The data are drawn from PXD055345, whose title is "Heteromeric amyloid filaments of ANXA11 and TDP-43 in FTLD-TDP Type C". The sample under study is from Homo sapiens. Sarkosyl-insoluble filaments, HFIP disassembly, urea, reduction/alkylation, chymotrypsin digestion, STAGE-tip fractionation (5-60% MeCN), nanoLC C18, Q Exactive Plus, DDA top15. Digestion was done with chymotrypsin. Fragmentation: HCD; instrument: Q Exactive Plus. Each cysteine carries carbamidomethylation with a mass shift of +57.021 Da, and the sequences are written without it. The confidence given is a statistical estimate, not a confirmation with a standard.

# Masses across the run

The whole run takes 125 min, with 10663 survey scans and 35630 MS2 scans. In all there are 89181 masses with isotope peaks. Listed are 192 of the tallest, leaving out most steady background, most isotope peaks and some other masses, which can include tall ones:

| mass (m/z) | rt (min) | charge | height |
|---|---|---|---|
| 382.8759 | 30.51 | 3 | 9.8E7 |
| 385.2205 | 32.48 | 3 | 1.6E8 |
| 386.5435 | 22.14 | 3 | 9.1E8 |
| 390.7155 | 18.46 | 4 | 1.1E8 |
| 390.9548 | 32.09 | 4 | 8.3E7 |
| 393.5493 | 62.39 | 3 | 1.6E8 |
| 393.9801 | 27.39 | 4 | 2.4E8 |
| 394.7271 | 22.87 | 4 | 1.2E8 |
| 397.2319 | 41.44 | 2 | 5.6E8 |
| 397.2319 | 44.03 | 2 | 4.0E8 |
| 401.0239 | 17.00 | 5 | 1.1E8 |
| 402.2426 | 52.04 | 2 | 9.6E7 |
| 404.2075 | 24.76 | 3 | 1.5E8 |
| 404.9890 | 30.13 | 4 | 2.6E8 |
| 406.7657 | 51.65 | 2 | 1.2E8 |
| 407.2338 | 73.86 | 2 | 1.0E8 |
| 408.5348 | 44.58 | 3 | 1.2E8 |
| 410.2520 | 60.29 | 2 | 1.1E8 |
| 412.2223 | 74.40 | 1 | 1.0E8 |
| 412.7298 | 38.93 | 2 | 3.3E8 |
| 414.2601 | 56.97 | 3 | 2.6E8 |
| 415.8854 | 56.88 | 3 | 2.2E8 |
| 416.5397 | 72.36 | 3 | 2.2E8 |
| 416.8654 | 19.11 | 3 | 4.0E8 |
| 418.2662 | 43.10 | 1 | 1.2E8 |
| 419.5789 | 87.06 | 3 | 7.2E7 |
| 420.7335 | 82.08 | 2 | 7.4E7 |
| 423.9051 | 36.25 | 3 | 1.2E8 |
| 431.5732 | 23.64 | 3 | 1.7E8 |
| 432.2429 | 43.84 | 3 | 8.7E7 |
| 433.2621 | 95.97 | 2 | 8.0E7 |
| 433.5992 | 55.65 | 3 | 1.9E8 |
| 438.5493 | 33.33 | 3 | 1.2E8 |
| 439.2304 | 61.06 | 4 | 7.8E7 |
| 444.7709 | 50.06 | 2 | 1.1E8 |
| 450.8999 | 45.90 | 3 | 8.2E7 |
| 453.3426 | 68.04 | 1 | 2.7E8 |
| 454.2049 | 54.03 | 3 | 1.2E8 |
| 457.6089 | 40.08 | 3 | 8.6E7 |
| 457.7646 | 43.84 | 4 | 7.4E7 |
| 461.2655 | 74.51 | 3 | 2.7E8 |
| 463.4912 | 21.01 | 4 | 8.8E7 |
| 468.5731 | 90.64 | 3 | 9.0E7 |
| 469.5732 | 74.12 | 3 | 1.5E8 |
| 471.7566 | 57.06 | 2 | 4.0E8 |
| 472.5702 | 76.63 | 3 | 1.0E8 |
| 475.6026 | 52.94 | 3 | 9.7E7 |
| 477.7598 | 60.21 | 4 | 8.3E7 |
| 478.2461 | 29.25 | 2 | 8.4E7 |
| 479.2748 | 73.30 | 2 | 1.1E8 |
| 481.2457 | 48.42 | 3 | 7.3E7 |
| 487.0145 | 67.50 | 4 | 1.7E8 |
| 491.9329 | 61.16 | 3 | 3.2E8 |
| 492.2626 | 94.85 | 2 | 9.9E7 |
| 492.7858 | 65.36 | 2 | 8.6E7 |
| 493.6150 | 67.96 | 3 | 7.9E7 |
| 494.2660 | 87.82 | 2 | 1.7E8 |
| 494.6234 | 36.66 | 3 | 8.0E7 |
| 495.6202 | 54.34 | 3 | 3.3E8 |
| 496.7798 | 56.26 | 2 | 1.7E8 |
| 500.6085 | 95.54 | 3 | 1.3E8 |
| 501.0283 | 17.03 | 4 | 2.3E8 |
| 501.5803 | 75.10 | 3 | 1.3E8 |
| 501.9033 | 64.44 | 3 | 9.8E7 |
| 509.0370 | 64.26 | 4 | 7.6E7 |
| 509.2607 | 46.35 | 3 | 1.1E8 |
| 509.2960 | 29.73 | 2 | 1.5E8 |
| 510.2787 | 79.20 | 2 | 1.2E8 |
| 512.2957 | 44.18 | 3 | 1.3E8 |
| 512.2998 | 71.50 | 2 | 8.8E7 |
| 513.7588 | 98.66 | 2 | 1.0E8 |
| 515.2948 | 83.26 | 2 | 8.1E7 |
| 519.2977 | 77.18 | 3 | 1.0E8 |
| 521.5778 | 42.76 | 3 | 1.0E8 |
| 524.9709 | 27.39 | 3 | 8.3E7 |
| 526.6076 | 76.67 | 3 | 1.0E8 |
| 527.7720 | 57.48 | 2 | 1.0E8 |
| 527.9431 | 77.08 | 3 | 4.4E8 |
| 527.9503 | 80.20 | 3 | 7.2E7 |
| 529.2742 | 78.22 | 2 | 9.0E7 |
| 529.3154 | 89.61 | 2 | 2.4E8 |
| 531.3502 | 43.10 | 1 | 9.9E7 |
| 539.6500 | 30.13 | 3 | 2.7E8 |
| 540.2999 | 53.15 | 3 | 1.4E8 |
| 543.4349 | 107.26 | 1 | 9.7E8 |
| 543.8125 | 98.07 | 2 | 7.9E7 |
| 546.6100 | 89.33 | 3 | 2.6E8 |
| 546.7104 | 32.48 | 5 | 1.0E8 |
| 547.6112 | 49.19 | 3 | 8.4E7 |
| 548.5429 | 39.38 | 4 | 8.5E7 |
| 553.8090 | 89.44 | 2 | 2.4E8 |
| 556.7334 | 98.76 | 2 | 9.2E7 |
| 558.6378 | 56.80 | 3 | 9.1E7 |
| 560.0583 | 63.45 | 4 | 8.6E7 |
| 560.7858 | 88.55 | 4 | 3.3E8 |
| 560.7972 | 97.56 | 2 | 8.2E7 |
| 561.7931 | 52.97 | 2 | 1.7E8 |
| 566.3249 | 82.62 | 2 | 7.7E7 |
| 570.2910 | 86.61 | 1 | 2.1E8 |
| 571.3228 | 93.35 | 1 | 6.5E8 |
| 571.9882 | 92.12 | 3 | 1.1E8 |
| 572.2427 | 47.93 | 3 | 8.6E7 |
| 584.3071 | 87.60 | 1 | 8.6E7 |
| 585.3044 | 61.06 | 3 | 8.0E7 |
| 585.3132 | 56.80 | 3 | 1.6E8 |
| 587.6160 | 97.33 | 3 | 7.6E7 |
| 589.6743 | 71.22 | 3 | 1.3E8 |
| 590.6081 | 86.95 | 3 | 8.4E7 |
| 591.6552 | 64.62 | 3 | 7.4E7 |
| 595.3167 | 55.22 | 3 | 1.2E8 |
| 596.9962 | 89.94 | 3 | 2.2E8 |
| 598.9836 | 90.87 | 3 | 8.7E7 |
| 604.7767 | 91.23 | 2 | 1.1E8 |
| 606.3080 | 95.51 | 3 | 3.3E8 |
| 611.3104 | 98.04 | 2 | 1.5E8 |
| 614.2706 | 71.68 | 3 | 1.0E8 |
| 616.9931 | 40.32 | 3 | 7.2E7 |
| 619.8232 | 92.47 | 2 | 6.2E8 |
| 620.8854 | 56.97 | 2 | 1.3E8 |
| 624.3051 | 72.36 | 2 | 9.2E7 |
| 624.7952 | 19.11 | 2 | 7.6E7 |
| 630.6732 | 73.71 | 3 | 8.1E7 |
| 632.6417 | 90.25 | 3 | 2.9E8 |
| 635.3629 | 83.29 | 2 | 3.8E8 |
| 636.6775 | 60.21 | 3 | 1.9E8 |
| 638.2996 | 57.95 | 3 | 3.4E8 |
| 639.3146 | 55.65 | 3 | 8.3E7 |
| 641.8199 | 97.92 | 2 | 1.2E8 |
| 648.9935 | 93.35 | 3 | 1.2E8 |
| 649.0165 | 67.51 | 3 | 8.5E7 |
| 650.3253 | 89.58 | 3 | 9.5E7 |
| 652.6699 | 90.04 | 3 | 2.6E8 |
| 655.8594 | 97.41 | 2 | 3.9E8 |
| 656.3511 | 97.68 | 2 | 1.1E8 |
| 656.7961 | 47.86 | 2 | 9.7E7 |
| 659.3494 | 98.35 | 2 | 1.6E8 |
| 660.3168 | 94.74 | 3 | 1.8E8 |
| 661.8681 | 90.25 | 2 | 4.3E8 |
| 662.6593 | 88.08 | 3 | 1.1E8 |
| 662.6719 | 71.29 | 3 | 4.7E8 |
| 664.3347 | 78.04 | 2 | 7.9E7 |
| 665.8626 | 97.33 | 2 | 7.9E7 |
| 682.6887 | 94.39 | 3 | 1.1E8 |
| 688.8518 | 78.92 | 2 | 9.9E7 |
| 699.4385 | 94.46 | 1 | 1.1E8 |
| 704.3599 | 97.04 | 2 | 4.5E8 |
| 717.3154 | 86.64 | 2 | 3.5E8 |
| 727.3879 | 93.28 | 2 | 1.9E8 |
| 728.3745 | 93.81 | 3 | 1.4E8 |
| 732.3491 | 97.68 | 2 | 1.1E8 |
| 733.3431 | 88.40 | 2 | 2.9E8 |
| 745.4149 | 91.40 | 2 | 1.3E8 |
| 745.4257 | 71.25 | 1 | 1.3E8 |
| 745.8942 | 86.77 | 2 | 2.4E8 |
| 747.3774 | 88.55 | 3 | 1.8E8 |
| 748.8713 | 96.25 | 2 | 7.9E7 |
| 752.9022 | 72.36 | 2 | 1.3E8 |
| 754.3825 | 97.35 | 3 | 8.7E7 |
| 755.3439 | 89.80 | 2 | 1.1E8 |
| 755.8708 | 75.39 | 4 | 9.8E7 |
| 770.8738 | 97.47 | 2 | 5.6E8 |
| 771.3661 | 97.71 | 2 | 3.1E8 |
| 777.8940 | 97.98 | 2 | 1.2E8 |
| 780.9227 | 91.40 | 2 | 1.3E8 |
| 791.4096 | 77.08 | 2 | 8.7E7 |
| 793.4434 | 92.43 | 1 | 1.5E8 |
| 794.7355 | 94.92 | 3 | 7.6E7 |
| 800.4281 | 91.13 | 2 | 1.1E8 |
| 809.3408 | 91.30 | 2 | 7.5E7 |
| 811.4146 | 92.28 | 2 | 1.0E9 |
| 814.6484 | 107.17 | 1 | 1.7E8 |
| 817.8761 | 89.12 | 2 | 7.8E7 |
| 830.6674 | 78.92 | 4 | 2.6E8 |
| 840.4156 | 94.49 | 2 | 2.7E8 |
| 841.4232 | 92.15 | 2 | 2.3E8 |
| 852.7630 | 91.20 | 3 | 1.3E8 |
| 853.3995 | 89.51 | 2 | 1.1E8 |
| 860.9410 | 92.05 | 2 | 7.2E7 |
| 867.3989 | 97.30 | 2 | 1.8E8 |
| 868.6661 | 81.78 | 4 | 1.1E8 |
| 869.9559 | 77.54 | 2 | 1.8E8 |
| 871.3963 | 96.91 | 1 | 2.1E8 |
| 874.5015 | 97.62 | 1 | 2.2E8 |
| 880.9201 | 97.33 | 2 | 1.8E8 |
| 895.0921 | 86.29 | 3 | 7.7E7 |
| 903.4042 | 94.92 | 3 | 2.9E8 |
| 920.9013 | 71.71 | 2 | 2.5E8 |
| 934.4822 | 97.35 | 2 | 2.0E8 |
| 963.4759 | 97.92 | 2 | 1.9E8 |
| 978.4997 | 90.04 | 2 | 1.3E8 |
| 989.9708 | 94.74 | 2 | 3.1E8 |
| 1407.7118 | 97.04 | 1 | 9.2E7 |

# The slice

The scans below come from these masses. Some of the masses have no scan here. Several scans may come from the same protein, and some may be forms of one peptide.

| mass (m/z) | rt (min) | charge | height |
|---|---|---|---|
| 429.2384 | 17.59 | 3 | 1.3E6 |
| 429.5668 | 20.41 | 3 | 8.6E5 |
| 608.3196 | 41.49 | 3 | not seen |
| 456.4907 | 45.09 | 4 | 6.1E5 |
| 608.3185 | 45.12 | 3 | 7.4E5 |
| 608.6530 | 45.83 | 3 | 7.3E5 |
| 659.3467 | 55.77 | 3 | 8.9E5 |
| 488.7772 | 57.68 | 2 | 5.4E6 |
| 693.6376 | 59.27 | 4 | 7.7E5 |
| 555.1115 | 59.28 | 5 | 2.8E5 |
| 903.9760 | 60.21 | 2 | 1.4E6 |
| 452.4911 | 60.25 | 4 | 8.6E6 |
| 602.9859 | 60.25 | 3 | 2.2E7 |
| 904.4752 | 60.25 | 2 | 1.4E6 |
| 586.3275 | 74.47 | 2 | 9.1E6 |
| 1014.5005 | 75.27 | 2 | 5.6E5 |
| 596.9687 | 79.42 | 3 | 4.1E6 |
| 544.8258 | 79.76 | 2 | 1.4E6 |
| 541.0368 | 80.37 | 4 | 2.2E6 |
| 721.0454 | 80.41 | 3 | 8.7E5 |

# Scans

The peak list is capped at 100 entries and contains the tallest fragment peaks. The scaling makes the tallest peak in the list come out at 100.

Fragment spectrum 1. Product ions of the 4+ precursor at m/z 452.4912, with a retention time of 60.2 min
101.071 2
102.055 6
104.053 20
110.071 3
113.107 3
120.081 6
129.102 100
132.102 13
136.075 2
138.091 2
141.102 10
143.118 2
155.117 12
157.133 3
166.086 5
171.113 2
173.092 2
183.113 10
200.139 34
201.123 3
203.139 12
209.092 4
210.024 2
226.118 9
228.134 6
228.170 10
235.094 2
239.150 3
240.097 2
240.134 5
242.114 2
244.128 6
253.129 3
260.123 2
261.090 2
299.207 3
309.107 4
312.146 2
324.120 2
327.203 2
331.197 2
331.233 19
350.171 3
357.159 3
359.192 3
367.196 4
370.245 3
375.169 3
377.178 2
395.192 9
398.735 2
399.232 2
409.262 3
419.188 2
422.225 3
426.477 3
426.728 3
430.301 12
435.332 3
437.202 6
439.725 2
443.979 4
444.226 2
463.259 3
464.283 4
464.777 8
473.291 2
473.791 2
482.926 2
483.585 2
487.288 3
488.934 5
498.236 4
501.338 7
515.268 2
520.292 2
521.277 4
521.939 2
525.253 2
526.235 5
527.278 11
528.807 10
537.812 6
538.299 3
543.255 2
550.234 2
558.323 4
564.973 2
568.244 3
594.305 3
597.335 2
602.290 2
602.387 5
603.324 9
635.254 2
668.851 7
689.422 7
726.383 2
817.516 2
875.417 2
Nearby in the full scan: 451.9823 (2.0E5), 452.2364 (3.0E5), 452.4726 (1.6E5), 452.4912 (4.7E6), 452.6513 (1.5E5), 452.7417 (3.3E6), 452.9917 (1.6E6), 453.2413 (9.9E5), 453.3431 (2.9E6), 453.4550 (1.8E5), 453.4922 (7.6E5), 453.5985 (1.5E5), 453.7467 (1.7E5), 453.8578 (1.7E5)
Interpreted peaks:
132.102  y1
203.139  y2
331.233  y3
430.301  y4
501.338  y5
602.387  y6
689.422  y7
817.516  y8
409.262  y8++
473.291  y9++
537.812  y10++
603.324  y11++
668.851  y12++
488.934  y13+++
527.278  y14+++
564.973  y15+++
228.134  b2
602.290  b5
464.283  y9-H2O++
464.777  y9-NH3++
528.807  y10-H2O++
200.139  a2
242.114  internal STA-H2O
260.123  internal STA
299.207  internal AVK
359.192  internal STAV
370.245  internal AVKA
375.169  internal DKM
101.071  imm(Q)
102.055  imm(E)
104.053  imm(M)
473.791  y9++ isotope
Sequence: NLDKMMEQKSTAVKAL, 99%

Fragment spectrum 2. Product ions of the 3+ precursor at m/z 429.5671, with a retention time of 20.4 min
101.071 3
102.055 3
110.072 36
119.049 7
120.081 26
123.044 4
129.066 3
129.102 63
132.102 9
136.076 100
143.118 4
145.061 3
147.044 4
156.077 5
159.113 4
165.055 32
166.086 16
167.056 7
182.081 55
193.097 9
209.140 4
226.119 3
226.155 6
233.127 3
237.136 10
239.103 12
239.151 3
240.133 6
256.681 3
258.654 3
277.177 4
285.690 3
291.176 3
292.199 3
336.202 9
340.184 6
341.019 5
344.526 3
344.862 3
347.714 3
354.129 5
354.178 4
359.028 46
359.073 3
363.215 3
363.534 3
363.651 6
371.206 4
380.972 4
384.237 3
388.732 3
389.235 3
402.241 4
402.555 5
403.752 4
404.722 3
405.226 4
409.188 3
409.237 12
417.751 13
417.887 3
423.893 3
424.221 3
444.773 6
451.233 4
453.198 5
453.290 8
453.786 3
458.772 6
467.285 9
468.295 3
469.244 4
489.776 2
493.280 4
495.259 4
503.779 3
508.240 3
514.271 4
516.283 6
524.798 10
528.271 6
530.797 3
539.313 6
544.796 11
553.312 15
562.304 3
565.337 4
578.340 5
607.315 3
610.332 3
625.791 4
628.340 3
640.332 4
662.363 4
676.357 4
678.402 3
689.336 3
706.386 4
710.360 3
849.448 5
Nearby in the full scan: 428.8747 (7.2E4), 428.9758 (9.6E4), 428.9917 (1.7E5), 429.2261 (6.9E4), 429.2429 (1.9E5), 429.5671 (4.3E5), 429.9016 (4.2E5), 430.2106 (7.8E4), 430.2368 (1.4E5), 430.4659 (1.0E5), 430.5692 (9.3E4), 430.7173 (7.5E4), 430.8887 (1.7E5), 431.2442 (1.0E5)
Interpreted peaks:
182.081  y1
239.103  y2
354.129  y3
453.198  y4
371.206  b3
417.751  b7++
467.285  b8++
524.798  b9++
553.312  b10++
239.151  b2-H2O
240.133  b2-NH3
120.081  b2-H2O++
354.178  b3-NH3
291.176  b5-NH3++
409.237  b7-NH3++
458.772  b8-NH3++
516.283  b9-NH3++
544.796  b10-NH3++
423.893  prec-NH3+++
209.140  internal VH-CO
237.136  internal VH
336.202  internal VVH
451.233  internal VHVN[+0.9840]
101.071  imm(Q)
110.072  imm(H)
136.076  imm(Y)
Sequence: KQNKVVHVN[+0.9840]GY, 99%

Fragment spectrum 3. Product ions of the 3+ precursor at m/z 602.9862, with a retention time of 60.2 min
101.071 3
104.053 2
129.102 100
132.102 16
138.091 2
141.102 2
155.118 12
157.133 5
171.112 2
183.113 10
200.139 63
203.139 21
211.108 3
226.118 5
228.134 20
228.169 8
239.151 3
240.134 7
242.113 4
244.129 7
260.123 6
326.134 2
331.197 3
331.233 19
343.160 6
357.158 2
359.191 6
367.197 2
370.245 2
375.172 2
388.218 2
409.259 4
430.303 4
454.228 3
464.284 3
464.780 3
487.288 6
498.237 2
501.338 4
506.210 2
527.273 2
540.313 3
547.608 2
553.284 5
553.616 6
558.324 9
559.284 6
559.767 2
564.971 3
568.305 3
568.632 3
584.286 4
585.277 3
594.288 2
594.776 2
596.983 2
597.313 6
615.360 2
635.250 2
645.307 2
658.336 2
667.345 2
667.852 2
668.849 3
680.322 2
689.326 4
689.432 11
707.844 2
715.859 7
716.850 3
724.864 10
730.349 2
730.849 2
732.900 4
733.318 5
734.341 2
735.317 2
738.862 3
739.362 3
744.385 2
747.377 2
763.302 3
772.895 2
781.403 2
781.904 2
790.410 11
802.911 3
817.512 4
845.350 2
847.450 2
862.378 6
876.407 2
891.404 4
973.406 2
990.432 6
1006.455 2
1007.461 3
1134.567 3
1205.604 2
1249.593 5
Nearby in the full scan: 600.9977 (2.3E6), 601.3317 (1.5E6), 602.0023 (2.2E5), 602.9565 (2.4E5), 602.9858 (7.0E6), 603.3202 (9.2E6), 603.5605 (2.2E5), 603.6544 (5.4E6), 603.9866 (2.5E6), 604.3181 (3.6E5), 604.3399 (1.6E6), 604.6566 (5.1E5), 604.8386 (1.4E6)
The same neutral mass as scan 1, in a different charge state and at about the same time. The peaks in common include that scan's y3, y4, y5, y8, y8++, y12++, y14+++ and y15+++.
Interpreted peaks:
132.102  y1
203.139  y2
331.233  y3
430.303  y4
501.338  y5
817.512  y8
409.259  y8++
668.849  y12++
732.900  y13++
790.410  y14++
527.273  y14+++
564.971  y15+++
228.134  b2
343.160  b3
862.378  b7
990.432  b8
559.767  b9++
689.326  b12++
738.862  b13++
802.911  b14++
464.284  y9-H2O++
464.780  y9-NH3++
781.403  y14-H2O++
781.904  y14-NH3++
211.108  b2-NH3
326.134  b3-NH3
454.228  b4-NH3
584.286  b5-H2O
845.350  b7-NH3
973.406  b8-NH3
594.776  b10-NH3++
680.322  b12-H2O++
730.349  b13-NH3++
200.139  a2
596.983  prec-H2O+++
597.313  prec-NH3+++
171.112  internal AV
228.169  internal VK
242.113  internal STA-H2O
244.129  internal DK
260.123  internal STA
359.191  internal STAV
370.245  internal AVKA
388.218  internal KSTA
506.210  internal DKMM
101.071  imm(Q)
104.053  imm(M)
730.849  b13-NH3++ isotope
739.362  b13++ isotope
Sequence: NLDKMMEQKSTAVKAL, 99%

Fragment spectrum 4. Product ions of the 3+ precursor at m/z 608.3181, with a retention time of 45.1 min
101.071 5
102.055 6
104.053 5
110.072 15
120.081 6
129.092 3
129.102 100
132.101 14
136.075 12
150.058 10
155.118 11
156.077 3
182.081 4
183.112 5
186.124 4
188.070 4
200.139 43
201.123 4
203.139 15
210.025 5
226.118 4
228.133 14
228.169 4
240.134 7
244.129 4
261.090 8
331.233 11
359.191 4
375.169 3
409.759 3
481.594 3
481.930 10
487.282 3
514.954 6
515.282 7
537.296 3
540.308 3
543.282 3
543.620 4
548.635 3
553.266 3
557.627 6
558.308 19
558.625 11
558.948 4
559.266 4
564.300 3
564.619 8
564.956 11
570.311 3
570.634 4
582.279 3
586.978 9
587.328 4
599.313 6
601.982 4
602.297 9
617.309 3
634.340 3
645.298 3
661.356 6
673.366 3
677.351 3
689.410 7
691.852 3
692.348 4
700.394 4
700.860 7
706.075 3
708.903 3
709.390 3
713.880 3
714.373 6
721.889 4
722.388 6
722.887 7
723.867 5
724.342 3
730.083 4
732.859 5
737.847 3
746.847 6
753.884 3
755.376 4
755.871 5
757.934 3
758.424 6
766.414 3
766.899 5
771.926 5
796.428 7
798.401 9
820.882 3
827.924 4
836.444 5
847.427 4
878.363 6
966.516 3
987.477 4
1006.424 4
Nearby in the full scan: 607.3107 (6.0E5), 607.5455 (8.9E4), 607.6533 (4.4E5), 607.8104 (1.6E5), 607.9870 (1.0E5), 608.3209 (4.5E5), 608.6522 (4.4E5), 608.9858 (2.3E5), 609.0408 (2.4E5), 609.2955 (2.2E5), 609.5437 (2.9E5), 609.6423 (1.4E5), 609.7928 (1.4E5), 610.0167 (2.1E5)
Compared with scan 3, the neutral mass is about 16.00 Da heavier. The peaks in common include that scan's b2, y1, y2 and y3. Shifted by that mass, divided by the ion's charge: that scan's b7 to 878.363, b8 to 1006.424, b13++ to 746.847, y14++ to 798.401.
Interpreted peaks:
132.101  y1
203.139  y2
331.233  y3
689.410  y7
798.401  y14++
228.133  b2
602.297  b5
375.169  b6++
878.363  b7
1006.424  b8
746.847  b13++
737.847  b13-H2O++
200.139  a2
586.978  prec-CH4SO+++
359.191  internal STAV
101.071  imm(Q)
102.055  imm(E)
104.053  imm(M)
Sequence: NLDKMM[+15.9949]EQKSTAVKAL, 90% or NLDKM[+15.9949]MEQKSTAVKAL, 10%
These differ only in where the modification sits.

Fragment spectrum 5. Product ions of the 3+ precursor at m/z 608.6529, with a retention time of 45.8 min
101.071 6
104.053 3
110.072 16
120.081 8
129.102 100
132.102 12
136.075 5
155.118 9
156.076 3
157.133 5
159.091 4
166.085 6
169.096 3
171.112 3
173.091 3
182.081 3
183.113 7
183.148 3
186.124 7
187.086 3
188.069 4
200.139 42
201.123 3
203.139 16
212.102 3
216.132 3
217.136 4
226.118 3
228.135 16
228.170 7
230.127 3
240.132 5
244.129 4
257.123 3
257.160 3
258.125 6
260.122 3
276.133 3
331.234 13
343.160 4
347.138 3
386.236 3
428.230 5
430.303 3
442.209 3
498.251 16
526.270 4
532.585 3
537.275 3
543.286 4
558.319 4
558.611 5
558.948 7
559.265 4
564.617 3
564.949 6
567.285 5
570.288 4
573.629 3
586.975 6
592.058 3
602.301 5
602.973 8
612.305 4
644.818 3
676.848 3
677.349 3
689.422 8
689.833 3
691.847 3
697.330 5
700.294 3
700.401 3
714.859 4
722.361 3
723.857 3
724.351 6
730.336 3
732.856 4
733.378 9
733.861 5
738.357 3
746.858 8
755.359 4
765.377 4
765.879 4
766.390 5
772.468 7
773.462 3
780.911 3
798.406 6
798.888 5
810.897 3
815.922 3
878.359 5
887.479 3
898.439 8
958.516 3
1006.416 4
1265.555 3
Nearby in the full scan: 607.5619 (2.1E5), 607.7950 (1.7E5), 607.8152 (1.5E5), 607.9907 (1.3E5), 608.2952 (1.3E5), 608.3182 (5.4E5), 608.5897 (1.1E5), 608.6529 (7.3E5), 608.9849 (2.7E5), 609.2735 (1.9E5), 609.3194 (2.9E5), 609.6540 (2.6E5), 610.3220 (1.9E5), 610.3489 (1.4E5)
Interpreted peaks:
132.102  y1
203.139  y2
331.234  y3
430.303  y4
689.422  y7
676.848  y12++
798.406  y14++
228.135  b2
343.160  b3
602.301  b5
878.359  b7
1006.416  b8
697.330  b12++
746.858  b13++
810.897  b14++
559.265  b9-NH3++
738.357  b13-NH3++
200.139  a2
260.122  internal STA
101.071  imm(Q)
104.053  imm(M)
677.349  y12++ isotope
Sequence: NLDKMM[+15.9949]EQKSTAVKAL with an M+1 precursor, 85% or NLDKM[+15.9949]MEQKSTAVKAL with an M+1 precursor, 15%
These differ only in where the modification sits.

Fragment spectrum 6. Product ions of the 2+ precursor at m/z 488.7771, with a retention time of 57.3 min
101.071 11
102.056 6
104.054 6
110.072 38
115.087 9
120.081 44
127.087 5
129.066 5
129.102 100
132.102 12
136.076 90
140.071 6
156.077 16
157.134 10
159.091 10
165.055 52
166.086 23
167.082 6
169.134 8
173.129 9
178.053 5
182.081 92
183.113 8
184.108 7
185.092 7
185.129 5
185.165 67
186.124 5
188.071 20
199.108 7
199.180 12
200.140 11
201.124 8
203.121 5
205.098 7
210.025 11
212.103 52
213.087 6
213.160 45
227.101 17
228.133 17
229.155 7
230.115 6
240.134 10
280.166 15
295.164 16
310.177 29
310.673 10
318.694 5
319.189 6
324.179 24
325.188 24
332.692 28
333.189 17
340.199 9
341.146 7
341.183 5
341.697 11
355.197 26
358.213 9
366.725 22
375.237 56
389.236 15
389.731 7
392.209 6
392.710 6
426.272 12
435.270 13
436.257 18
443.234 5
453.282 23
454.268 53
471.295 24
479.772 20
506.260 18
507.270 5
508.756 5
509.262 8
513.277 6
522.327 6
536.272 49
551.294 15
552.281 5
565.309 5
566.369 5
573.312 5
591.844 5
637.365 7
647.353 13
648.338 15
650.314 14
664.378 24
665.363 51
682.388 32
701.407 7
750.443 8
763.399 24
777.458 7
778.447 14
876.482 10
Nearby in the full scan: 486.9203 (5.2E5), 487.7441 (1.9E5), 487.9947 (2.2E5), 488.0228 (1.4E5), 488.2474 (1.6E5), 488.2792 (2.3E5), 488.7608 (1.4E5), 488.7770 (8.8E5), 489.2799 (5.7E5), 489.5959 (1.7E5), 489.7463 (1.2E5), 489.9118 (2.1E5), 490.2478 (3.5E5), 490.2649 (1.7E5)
Interpreted peaks:
182.081  y1
295.164  y2
506.260  y4
230.115  b2
358.213  b3
471.295  b4
682.388  b6
341.697  b6++
212.103  b2-H2O
213.087  b2-NH3
340.199  b3-H2O
341.183  b3-NH3
453.282  b4-H2O
454.268  b4-NH3
664.378  b6-H2O
665.363  b6-NH3
332.692  b6-H2O++
333.189  b6-NH3++
777.458  b7-H2O
778.447  b7-NH3
389.236  b7-H2O++
389.731  b7-NH3++
101.071  a1
479.772  prec-H2O++
325.188  internal IPN
136.076  imm(Y)
Sequence: QTKIPNIY, 99%

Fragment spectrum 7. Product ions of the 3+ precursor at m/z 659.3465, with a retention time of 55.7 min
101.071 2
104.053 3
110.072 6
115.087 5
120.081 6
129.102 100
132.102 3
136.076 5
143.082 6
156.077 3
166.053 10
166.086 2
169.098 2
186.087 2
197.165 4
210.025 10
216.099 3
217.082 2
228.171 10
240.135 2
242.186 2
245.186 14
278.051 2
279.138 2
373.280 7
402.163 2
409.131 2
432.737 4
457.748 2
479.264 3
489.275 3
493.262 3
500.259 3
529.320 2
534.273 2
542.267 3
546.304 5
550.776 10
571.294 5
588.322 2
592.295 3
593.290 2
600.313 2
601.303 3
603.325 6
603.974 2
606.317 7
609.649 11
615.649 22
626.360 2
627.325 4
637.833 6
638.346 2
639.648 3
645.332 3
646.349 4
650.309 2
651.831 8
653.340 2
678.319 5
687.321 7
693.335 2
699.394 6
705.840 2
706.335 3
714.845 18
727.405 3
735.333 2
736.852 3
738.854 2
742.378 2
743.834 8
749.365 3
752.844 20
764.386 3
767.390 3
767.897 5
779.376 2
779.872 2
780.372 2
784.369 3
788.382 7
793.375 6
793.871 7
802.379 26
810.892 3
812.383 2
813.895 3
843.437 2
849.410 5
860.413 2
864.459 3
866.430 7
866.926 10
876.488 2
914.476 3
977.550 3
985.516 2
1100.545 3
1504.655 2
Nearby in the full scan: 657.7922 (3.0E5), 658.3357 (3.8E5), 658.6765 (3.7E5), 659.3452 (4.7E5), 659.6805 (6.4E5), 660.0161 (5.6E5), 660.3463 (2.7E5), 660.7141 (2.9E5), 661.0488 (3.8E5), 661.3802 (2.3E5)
Interpreted peaks:
132.102  y1
245.186  y2
373.280  y3
876.488  y8
143.082  b2
500.259  b5
571.294  b6
699.394  b7
914.476  b9
457.748  b9++
985.516  b10
493.262  b10++
1100.545  b11
550.776  b11++
601.303  b12++
687.321  b14++
752.844  b15++
802.379  b16++
866.430  b17++
542.267  b11-NH3++
592.295  b12-H2O++
650.309  b13-NH3++
678.319  b14-H2O++
743.834  b15-H2O++
793.375  b16-H2O++
793.871  b16-NH3++
115.087  a2
653.340  prec-H2O+++
402.163  internal TNAD
104.053  imm(M)
866.926  b17++ isotope
Sequence: AANSRAKTNADTDGMVKIL, 99%

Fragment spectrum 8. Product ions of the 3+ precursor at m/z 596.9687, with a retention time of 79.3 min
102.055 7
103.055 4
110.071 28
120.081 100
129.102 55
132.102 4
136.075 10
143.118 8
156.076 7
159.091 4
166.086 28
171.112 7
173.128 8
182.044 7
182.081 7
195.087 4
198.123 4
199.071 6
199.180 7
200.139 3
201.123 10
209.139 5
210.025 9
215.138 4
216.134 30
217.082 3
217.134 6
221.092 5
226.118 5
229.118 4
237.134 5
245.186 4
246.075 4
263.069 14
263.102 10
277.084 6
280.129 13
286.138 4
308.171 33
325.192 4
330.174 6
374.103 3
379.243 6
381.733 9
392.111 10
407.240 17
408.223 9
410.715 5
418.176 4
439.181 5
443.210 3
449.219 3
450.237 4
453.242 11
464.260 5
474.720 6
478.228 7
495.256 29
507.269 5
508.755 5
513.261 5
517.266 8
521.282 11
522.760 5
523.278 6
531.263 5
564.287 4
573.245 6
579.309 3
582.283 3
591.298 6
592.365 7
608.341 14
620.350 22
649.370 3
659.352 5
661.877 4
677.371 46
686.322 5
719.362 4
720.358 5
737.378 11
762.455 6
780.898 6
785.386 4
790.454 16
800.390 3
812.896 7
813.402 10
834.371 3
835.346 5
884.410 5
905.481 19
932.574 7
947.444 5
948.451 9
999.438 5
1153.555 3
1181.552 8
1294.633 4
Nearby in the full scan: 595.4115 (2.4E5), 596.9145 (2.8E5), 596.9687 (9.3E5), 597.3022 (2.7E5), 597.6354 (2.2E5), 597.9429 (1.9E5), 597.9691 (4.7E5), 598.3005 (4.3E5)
Interpreted peaks:
166.086  y1
280.129  y2
408.223  y3
495.256  y4
608.341  y5
737.378  y6
884.410  y7
999.438  y8
171.112  b2
308.171  b3
407.240  b4
464.260  b5
521.282  b6
620.350  b7
677.371  b8
790.454  b9
905.481  b10
453.242  b10++
1181.552  b12
1294.633  b13
263.102  y2-NH3
478.228  y4-NH3
720.358  y6-NH3
582.283  b12-H2O++
143.118  a2
379.243  a4
762.455  a9
591.298  prec-NH3+++
173.128  internal IS-CO
195.087  internal GH
198.123  internal SK-H2O
201.123  internal IS
209.139  internal HV-CO
216.134  internal SK
229.118  internal ID
237.134  internal HV
263.069  internal DM[+15.9949]
277.084  internal M[+15.9949]E
286.138  internal GID
330.174  internal SKN
374.103  internal DM[+15.9949]E-H2O
392.111  internal DM[+15.9949]E
102.055  imm(E)
110.071  imm(H)
120.081  imm(F)
Sequence: LGHVGGVGIDM[+15.9949]EISKNF, 99%

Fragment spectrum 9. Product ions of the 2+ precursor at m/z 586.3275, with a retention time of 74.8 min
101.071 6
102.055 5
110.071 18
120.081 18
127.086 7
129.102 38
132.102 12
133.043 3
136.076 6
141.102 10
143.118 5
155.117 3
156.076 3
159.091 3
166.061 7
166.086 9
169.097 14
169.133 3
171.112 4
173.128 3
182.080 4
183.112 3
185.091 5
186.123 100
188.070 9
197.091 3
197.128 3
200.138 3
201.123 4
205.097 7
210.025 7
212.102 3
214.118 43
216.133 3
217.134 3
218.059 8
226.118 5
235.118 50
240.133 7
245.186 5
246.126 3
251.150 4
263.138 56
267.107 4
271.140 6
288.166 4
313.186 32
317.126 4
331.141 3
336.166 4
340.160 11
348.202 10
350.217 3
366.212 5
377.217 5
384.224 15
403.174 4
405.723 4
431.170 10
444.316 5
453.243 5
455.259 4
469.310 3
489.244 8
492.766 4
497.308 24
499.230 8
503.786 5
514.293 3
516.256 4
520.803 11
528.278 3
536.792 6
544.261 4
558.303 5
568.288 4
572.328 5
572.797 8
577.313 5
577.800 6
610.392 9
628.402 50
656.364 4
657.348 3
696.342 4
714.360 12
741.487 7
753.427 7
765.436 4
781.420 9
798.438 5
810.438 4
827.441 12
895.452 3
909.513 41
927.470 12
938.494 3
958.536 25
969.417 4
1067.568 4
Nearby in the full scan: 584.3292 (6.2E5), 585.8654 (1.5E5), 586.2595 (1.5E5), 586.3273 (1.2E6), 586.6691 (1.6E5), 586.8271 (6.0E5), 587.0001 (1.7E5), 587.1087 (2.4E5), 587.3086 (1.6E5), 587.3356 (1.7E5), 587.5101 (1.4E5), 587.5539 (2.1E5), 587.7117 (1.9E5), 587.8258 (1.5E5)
Interpreted peaks:
132.102  y1
245.186  y2
444.316  y4
628.402  y6
741.487  y7
958.536  y9
214.118  b2
271.140  b3
431.170  b4
927.470  b9
610.392  y6-H2O
197.091  b2-NH3
186.123  a2
403.174  a4
313.186  internal PSK
317.126  internal VGC
331.141  internal GCI
384.224  internal PSKA
497.308  internal PSKAL
133.043  imm(C(cam))
Sequence: NVGCIPSKALL, 99%

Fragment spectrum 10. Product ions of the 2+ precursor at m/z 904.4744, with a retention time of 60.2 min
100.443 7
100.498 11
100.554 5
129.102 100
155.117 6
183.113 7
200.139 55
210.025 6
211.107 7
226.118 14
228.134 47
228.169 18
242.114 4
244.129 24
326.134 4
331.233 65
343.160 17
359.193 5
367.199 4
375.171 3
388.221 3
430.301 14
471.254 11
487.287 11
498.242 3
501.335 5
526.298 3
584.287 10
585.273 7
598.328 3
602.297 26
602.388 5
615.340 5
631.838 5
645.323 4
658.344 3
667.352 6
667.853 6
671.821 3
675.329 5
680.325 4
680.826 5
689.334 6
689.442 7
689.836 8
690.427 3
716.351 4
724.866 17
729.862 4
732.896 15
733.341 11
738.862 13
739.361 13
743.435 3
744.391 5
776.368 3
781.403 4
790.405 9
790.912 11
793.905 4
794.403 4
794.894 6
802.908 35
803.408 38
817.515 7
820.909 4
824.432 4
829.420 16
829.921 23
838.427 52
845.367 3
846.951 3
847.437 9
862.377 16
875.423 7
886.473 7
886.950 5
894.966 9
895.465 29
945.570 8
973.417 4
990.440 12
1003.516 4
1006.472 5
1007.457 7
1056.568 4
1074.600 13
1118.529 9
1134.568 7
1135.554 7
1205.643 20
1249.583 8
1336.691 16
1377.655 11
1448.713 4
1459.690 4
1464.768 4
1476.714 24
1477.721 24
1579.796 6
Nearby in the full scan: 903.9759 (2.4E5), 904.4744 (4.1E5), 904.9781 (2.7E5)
Interpreted peaks:
331.233  y3
430.301  y4
501.335  y5
602.388  y6
817.515  y8
945.570  y9
1074.600  y10
1205.643  y11
1336.691  y12
1464.768  y13
732.896  y13++
1579.796  y14
790.405  y14++
846.951  y15++
228.134  b2
343.160  b3
471.254  b4
602.297  b5
733.341  b6
862.377  b7
990.440  b8
1118.529  b9
1377.655  b12
689.334  b12++
1476.714  b13
738.862  b13++
802.908  b14++
838.427  b15++
781.403  y14-H2O++
211.107  b2-NH3
326.134  b3-NH3
584.287  b5-H2O
585.273  b5-NH3
973.417  b8-NH3
680.325  b12-H2O++
1459.690  b13-NH3
729.862  b13-H2O++
793.905  b14-H2O++
794.403  b14-NH3++
829.420  b15-H2O++
829.921  b15-NH3++
200.139  a2
1448.713  a13
894.966  prec-H2O++
895.465  prec-NH3++
228.169  internal VK
244.129  internal DK
359.193  internal STAV
375.171  internal DKM
388.221  internal KSTA
680.826  b12-H2O++ isotope
689.836  b12++ isotope
739.361  b13++ isotope
790.912  y14++ isotope
803.408  b14++ isotope
1477.721  b13 isotope
Sequence: NLDKMMEQKSTAVKAL with an M+1 precursor, 99%

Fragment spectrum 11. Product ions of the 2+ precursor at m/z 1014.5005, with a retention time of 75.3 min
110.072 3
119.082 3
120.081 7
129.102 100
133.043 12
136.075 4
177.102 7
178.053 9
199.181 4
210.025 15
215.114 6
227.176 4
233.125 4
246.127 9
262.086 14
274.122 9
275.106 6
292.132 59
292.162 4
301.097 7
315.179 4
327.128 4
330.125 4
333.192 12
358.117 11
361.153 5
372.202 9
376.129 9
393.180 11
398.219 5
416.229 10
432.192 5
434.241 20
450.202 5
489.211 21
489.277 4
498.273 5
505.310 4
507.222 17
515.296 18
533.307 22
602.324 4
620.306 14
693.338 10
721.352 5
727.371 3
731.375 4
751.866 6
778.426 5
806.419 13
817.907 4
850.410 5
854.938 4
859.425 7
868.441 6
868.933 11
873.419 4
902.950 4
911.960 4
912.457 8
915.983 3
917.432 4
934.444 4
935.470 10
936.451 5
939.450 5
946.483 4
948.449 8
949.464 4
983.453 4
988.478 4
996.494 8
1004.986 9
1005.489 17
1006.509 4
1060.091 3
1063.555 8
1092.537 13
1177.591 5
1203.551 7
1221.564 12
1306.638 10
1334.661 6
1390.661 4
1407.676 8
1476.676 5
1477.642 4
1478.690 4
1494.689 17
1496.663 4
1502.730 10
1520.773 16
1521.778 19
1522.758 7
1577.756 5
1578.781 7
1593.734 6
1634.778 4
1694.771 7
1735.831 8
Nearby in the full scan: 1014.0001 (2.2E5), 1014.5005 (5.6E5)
Interpreted peaks:
292.132  y2
393.180  y3
450.202  y4
507.222  y5
620.306  y6
721.352  y7
850.410  y8
1092.537  y10
1221.564  y11
1334.661  y12
1494.689  y13
1593.734  y14
911.960  y16++
333.192  b3
434.241  b4
533.307  b5
693.338  b6
806.419  b7
935.470  b8
1063.555  b9
1177.591  b10
1306.638  b11
1407.676  b12
1520.773  b13
817.907  b15++
868.441  b16++
948.449  b17++
274.122  y2-H2O
432.192  y4-H2O
489.211  y5-H2O
1203.551  y11-H2O
1476.676  y13-H2O
1477.642  y13-NH3
902.950  y16-H2O++
315.179  b3-H2O
416.229  b4-H2O
515.296  b5-H2O
1390.661  b12-NH3
859.425  b16-H2O++
939.450  b17-H2O++
177.102  a2
505.310  a5
778.426  a7
1004.986  prec-H2O++
1005.489  prec-NH3++
262.086  internal TC
361.153  internal TVC
376.129  internal GGTC
120.081  imm(F)
133.043  imm(C(cam))
912.457  y16++ isotope
1521.778  b13 isotope
Sequence: GFKTVCIEKNETLGGTCL with an M+1 precursor, 99%

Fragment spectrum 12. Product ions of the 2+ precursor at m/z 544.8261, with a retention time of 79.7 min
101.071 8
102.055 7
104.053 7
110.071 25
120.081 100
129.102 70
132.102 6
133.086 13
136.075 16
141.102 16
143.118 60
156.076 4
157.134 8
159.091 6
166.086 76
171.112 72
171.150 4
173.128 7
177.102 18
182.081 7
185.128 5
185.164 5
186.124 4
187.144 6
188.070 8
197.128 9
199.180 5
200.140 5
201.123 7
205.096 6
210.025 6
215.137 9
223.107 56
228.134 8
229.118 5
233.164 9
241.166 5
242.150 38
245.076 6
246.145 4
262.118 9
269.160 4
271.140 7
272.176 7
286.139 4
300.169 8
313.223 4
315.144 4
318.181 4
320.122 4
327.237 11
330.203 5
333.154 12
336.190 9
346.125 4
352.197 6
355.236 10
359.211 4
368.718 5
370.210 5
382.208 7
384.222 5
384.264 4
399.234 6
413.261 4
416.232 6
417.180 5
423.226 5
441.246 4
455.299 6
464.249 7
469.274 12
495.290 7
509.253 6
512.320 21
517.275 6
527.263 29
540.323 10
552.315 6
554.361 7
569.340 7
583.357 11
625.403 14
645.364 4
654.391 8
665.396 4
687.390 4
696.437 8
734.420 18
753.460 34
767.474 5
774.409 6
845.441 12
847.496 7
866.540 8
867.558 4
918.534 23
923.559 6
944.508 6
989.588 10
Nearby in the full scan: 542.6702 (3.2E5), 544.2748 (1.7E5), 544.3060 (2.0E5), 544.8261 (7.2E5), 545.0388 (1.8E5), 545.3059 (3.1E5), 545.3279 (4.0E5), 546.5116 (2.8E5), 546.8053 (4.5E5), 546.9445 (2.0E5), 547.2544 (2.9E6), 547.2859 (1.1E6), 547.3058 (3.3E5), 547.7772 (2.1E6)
Interpreted peaks:
166.086  y1
223.107  y2
336.190  y3
464.249  y4
734.420  y7
847.496  y8
918.534  y9
989.588  y10
495.290  y10++
171.112  b2
242.150  b3
355.236  b4
554.361  b6
625.403  b7
753.460  b8
866.540  b9
923.559  b10
205.096  y2-H2O
318.181  y3-H2O
233.164  b5-H2O++
368.718  b8-NH3++
143.118  a2
327.237  a4
157.134  internal AI-CO
185.128  internal AI
200.140  internal KA
271.140  internal AAQ
313.223  internal AIK
370.210  internal AQLG
384.222  internal AAQL
399.234  internal KAAQ
101.071  imm(Q)
120.081  imm(F)
Sequence: VAAIKAAQLGF, 99%

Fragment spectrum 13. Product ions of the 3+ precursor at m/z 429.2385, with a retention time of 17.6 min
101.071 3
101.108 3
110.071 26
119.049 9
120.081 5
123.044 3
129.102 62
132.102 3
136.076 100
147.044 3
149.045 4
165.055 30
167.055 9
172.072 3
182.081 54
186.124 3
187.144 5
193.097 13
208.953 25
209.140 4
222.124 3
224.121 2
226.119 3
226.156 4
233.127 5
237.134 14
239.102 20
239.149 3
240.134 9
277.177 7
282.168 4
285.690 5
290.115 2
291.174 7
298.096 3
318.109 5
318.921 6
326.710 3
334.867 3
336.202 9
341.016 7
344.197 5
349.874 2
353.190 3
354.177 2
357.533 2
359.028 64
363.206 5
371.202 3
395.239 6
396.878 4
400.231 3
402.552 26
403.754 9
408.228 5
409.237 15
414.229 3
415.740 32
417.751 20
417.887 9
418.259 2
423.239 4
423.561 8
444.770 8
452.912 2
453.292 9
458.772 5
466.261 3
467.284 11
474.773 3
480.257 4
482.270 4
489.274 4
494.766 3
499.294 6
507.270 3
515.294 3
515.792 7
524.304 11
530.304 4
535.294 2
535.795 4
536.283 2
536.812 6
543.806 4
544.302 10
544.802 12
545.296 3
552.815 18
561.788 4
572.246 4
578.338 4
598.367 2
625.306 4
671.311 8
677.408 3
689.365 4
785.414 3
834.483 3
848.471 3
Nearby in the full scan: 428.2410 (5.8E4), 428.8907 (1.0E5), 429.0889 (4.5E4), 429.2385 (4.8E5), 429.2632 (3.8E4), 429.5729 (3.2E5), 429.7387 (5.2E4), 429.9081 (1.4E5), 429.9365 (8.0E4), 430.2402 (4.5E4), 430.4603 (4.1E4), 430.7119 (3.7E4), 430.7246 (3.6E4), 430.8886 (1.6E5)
Relative to scan 2, this peptide measures about 0.99 Da lighter. Shared peaks include that scan's b3, b7++, b8++, y1 and y2. Shifted by that mass, divided by the ion's charge: that scan's b9++ to 524.304, b10++ to 552.815.
Interpreted peaks:
182.081  y1
239.102  y2
371.202  b3
499.294  b4
598.367  b5
834.483  b7
417.751  b7++
467.284  b8++
524.304  b9++
552.815  b10++
572.246  y5-NH3
671.311  y6-NH3
239.149  b2-H2O
240.134  b2-NH3
120.081  b2-H2O++
353.190  b3-H2O
354.177  b3-NH3
482.270  b4-NH3
291.174  b5-NH3++
409.237  b7-NH3++
458.772  b8-NH3++
515.294  b9-H2O++
515.792  b9-NH3++
543.806  b10-H2O++
544.302  b10-NH3++
101.108  a1
423.239  prec-H2O+++
423.561  prec-NH3+++
172.072  internal NG
209.140  internal VH-CO
237.134  internal VH
336.202  internal VVH
101.071  imm(Q)
110.071  imm(H)
136.076  imm(Y)
544.802  b10-NH3++ isotope
Sequence: KQNKVVHVNGY, 99%

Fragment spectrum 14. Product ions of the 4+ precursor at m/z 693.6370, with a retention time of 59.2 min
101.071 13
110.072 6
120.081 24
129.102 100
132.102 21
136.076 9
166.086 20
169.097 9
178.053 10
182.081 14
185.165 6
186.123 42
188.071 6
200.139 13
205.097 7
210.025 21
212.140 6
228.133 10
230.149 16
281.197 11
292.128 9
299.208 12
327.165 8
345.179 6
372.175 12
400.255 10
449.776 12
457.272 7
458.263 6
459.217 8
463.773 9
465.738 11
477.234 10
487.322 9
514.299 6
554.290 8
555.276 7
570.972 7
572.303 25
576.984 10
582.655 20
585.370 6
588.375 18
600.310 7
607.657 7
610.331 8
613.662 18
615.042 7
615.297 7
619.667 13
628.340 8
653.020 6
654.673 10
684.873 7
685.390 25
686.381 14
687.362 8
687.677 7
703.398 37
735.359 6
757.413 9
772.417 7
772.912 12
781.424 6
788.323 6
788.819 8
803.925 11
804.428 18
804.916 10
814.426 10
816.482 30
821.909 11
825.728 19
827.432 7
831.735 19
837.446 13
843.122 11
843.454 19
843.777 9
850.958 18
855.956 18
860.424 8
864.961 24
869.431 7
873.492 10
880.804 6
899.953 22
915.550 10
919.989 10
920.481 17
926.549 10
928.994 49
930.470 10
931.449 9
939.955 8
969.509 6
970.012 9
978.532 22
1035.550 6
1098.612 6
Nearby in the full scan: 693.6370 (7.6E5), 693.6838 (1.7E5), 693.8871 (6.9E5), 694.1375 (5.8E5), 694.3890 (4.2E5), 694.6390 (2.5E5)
Interpreted peaks:
132.102  y1
487.322  y4
588.375  y5
703.398  y6
816.482  y7
915.550  y8
687.362  y13++
837.446  y16++
772.417  y22+++
186.123  b2
299.208  b3
400.255  b4
457.272  b5
585.370  b6
926.549  b9
463.773  b9++
514.299  b10++
1098.612  b11
757.413  b15++
814.426  b17++
864.961  b18++
576.984  b18+++
928.994  b19++
619.667  b19+++
978.532  b20++
843.122  b25+++
880.804  b26+++
685.390  y6-H2O
686.381  y6-NH3
169.097  b2-NH3
281.197  b3-H2O
855.956  b18-H2O++
919.989  b19-H2O++
920.481  b19-NH3++
969.509  b20-H2O++
970.012  b20-NH3++
200.139  internal KA
212.140  internal TK-H2O
228.133  internal QV
230.149  internal TK
327.165  internal DTK-H2O
345.179  internal DTK
458.263  internal IDTK
459.217  internal DTKN
101.071  imm(Q)
843.454  b25+++ isotope
Sequence: GKITGKNQVTATKADGGTQVIDTKNIL, 99%

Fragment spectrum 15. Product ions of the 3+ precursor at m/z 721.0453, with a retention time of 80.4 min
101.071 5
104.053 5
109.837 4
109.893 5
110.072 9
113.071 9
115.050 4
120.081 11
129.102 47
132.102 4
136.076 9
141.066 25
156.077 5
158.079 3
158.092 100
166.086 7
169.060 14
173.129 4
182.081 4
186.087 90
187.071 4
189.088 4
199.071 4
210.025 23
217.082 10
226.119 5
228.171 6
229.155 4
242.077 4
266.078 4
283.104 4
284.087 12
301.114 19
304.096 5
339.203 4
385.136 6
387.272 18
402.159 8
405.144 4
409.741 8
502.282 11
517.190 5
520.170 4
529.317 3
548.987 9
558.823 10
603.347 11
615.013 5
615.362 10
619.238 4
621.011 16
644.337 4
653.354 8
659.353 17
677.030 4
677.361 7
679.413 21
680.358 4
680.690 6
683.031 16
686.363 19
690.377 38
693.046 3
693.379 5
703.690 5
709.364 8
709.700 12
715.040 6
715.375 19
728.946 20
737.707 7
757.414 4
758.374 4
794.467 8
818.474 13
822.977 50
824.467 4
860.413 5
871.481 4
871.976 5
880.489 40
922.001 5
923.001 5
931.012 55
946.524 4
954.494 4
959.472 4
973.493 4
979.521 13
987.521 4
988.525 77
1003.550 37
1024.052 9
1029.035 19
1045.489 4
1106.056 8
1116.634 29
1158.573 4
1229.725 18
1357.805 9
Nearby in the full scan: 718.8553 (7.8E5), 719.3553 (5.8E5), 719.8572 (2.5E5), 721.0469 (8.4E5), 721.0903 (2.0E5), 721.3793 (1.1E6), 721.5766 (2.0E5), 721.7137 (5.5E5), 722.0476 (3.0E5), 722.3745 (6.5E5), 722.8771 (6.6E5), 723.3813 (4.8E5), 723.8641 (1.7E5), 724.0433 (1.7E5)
Interpreted peaks:
132.102  y1
387.272  y3
603.347  y5
690.377  y6
818.474  y7
409.741  y7++
946.524  y8
1003.550  y9
502.282  y9++
1116.634  y10
558.823  y10++
1229.725  y11
615.362  y11++
1357.805  y12
679.413  y12++
728.946  y13++
794.467  y14++
822.977  y15++
880.489  y16++
931.012  y17++
621.011  y17+++
988.525  y18++
659.353  y18+++
1024.052  y19++
683.031  y19+++
186.087  b2
301.114  b3
402.159  b4
517.190  b5
1045.489  b10
1158.573  b11
871.481  y16-H2O++
871.976  y16-NH3++
922.001  y17-H2O++
979.521  y18-H2O++
169.060  b2-NH3
283.104  b3-H2O
284.087  b3-NH3
385.136  b4-NH3
158.092  a2
715.040  prec-H2O+++
715.375  prec-NH3+++
187.071  internal AD
189.088  internal ST
199.071  internal DT-H2O
217.082  internal DT
228.171  internal VK
304.096  internal DGM
405.144  internal TDGM
101.071  imm(Q)
104.053  imm(M)
Sequence: NADTDGMVKILGQKSTDRVL, 99%

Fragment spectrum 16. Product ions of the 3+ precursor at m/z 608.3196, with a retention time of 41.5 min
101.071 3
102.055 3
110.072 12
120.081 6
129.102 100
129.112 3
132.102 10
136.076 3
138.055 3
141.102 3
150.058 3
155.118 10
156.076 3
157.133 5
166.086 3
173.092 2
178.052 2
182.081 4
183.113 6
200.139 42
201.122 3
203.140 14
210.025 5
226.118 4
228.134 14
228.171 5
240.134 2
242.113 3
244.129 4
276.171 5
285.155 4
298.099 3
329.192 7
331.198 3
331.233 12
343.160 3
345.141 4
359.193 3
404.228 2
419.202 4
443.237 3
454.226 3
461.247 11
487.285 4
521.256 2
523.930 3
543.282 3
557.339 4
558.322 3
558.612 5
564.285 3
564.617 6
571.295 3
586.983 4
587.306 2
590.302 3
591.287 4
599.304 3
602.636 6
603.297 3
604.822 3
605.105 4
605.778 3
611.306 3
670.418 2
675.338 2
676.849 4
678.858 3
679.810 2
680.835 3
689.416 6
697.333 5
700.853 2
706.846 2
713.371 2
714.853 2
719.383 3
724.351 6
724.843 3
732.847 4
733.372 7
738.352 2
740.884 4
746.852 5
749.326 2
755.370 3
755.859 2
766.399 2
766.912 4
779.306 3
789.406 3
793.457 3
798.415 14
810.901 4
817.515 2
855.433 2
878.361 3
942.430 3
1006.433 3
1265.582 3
Same precursor as scan 4, but 4 min earlier. Shared peaks include scan 4's b7, b8, b13++, y1, y2, y3, y7 and y14++.
Interpreted peaks:
132.102  y1
203.140  y2
331.233  y3
689.416  y7
817.515  y8
676.849  y12++
740.884  y13++
798.415  y14++
228.134  b2
343.160  b3
749.326  b6
878.361  b7
1006.433  b8
697.333  b12++
746.852  b13++
810.901  b14++
789.406  y14-H2O++
454.226  b4-NH3
942.430  b8-CH4SO
738.352  b13-NH3++
200.139  a2
586.983  prec-CH4SO+++
602.636  prec-NH3+++
359.193  internal STAV
101.071  imm(Q)
102.055  imm(E)
Sequence: NLDKMM[+15.9949]EQKSTAVKAL, 55% or NLDKM[+15.9949]MEQKSTAVKAL, 40%
These differ only in where the modification sits.

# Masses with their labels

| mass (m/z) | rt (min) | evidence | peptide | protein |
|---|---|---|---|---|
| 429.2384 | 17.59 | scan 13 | KQNKVVHVNGY | DLD |
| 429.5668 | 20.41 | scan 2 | KQNKVVHVN[+0.9840]GY | DLD |
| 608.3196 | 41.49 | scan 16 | NLDKMM[+15.9949]EQKSTAVKAL (site uncertain) | DLD |
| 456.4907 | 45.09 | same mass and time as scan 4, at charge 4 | NLDKMM[+15.9949]EQKSTAVKAL (site uncertain) | DLD |
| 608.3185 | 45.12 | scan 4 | NLDKMM[+15.9949]EQKSTAVKAL (site uncertain) | DLD |
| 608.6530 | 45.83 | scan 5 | NLDKMM[+15.9949]EQKSTAVKAL with an M+1 precursor (site uncertain) | DLD |
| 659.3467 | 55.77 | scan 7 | AANSRAKTNADTDGMVKIL | DLD |
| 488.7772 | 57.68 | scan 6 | QTKIPNIY | DLD |
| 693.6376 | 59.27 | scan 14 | GKITGKNQVTATKADGGTQVIDTKNIL | DLD |
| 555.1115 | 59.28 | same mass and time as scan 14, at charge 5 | GKITGKNQVTATKADGGTQVIDTKNIL | DLD |
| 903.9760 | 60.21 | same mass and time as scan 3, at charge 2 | NLDKMMEQKSTAVKAL | DLD |
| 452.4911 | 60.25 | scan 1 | NLDKMMEQKSTAVKAL | DLD |
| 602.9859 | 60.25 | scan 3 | NLDKMMEQKSTAVKAL | DLD |
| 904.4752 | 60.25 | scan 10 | NLDKMMEQKSTAVKAL with an M+1 precursor | DLD |
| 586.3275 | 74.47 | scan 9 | NVGCIPSKALL | DLD |
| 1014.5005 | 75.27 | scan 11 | GFKTVCIEKNETLGGTCL with an M+1 precursor | DLD |
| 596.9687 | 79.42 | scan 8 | LGHVGGVGIDM[+15.9949]EISKNF | DLD |
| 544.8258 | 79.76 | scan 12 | VAAIKAAQLGF | DLD |
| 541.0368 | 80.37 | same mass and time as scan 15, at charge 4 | NADTDGMVKILGQKSTDRVL | DLD |
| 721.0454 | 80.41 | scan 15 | NADTDGMVKILGQKSTDRVL | DLD |

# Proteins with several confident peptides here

- Scans 1, 2, 3, 4, 5, 6, 7, 8, 9, 10, 11, 12, 13, 14, 15 and 16: 10 peptides of Dihydrolipoyl dehydrogenase, mitochondrial (DLD, P09622). These scans cover residues 55-92, 119-134, 143-180, 245-261, 344-351 and 424-451 of its 509 residues.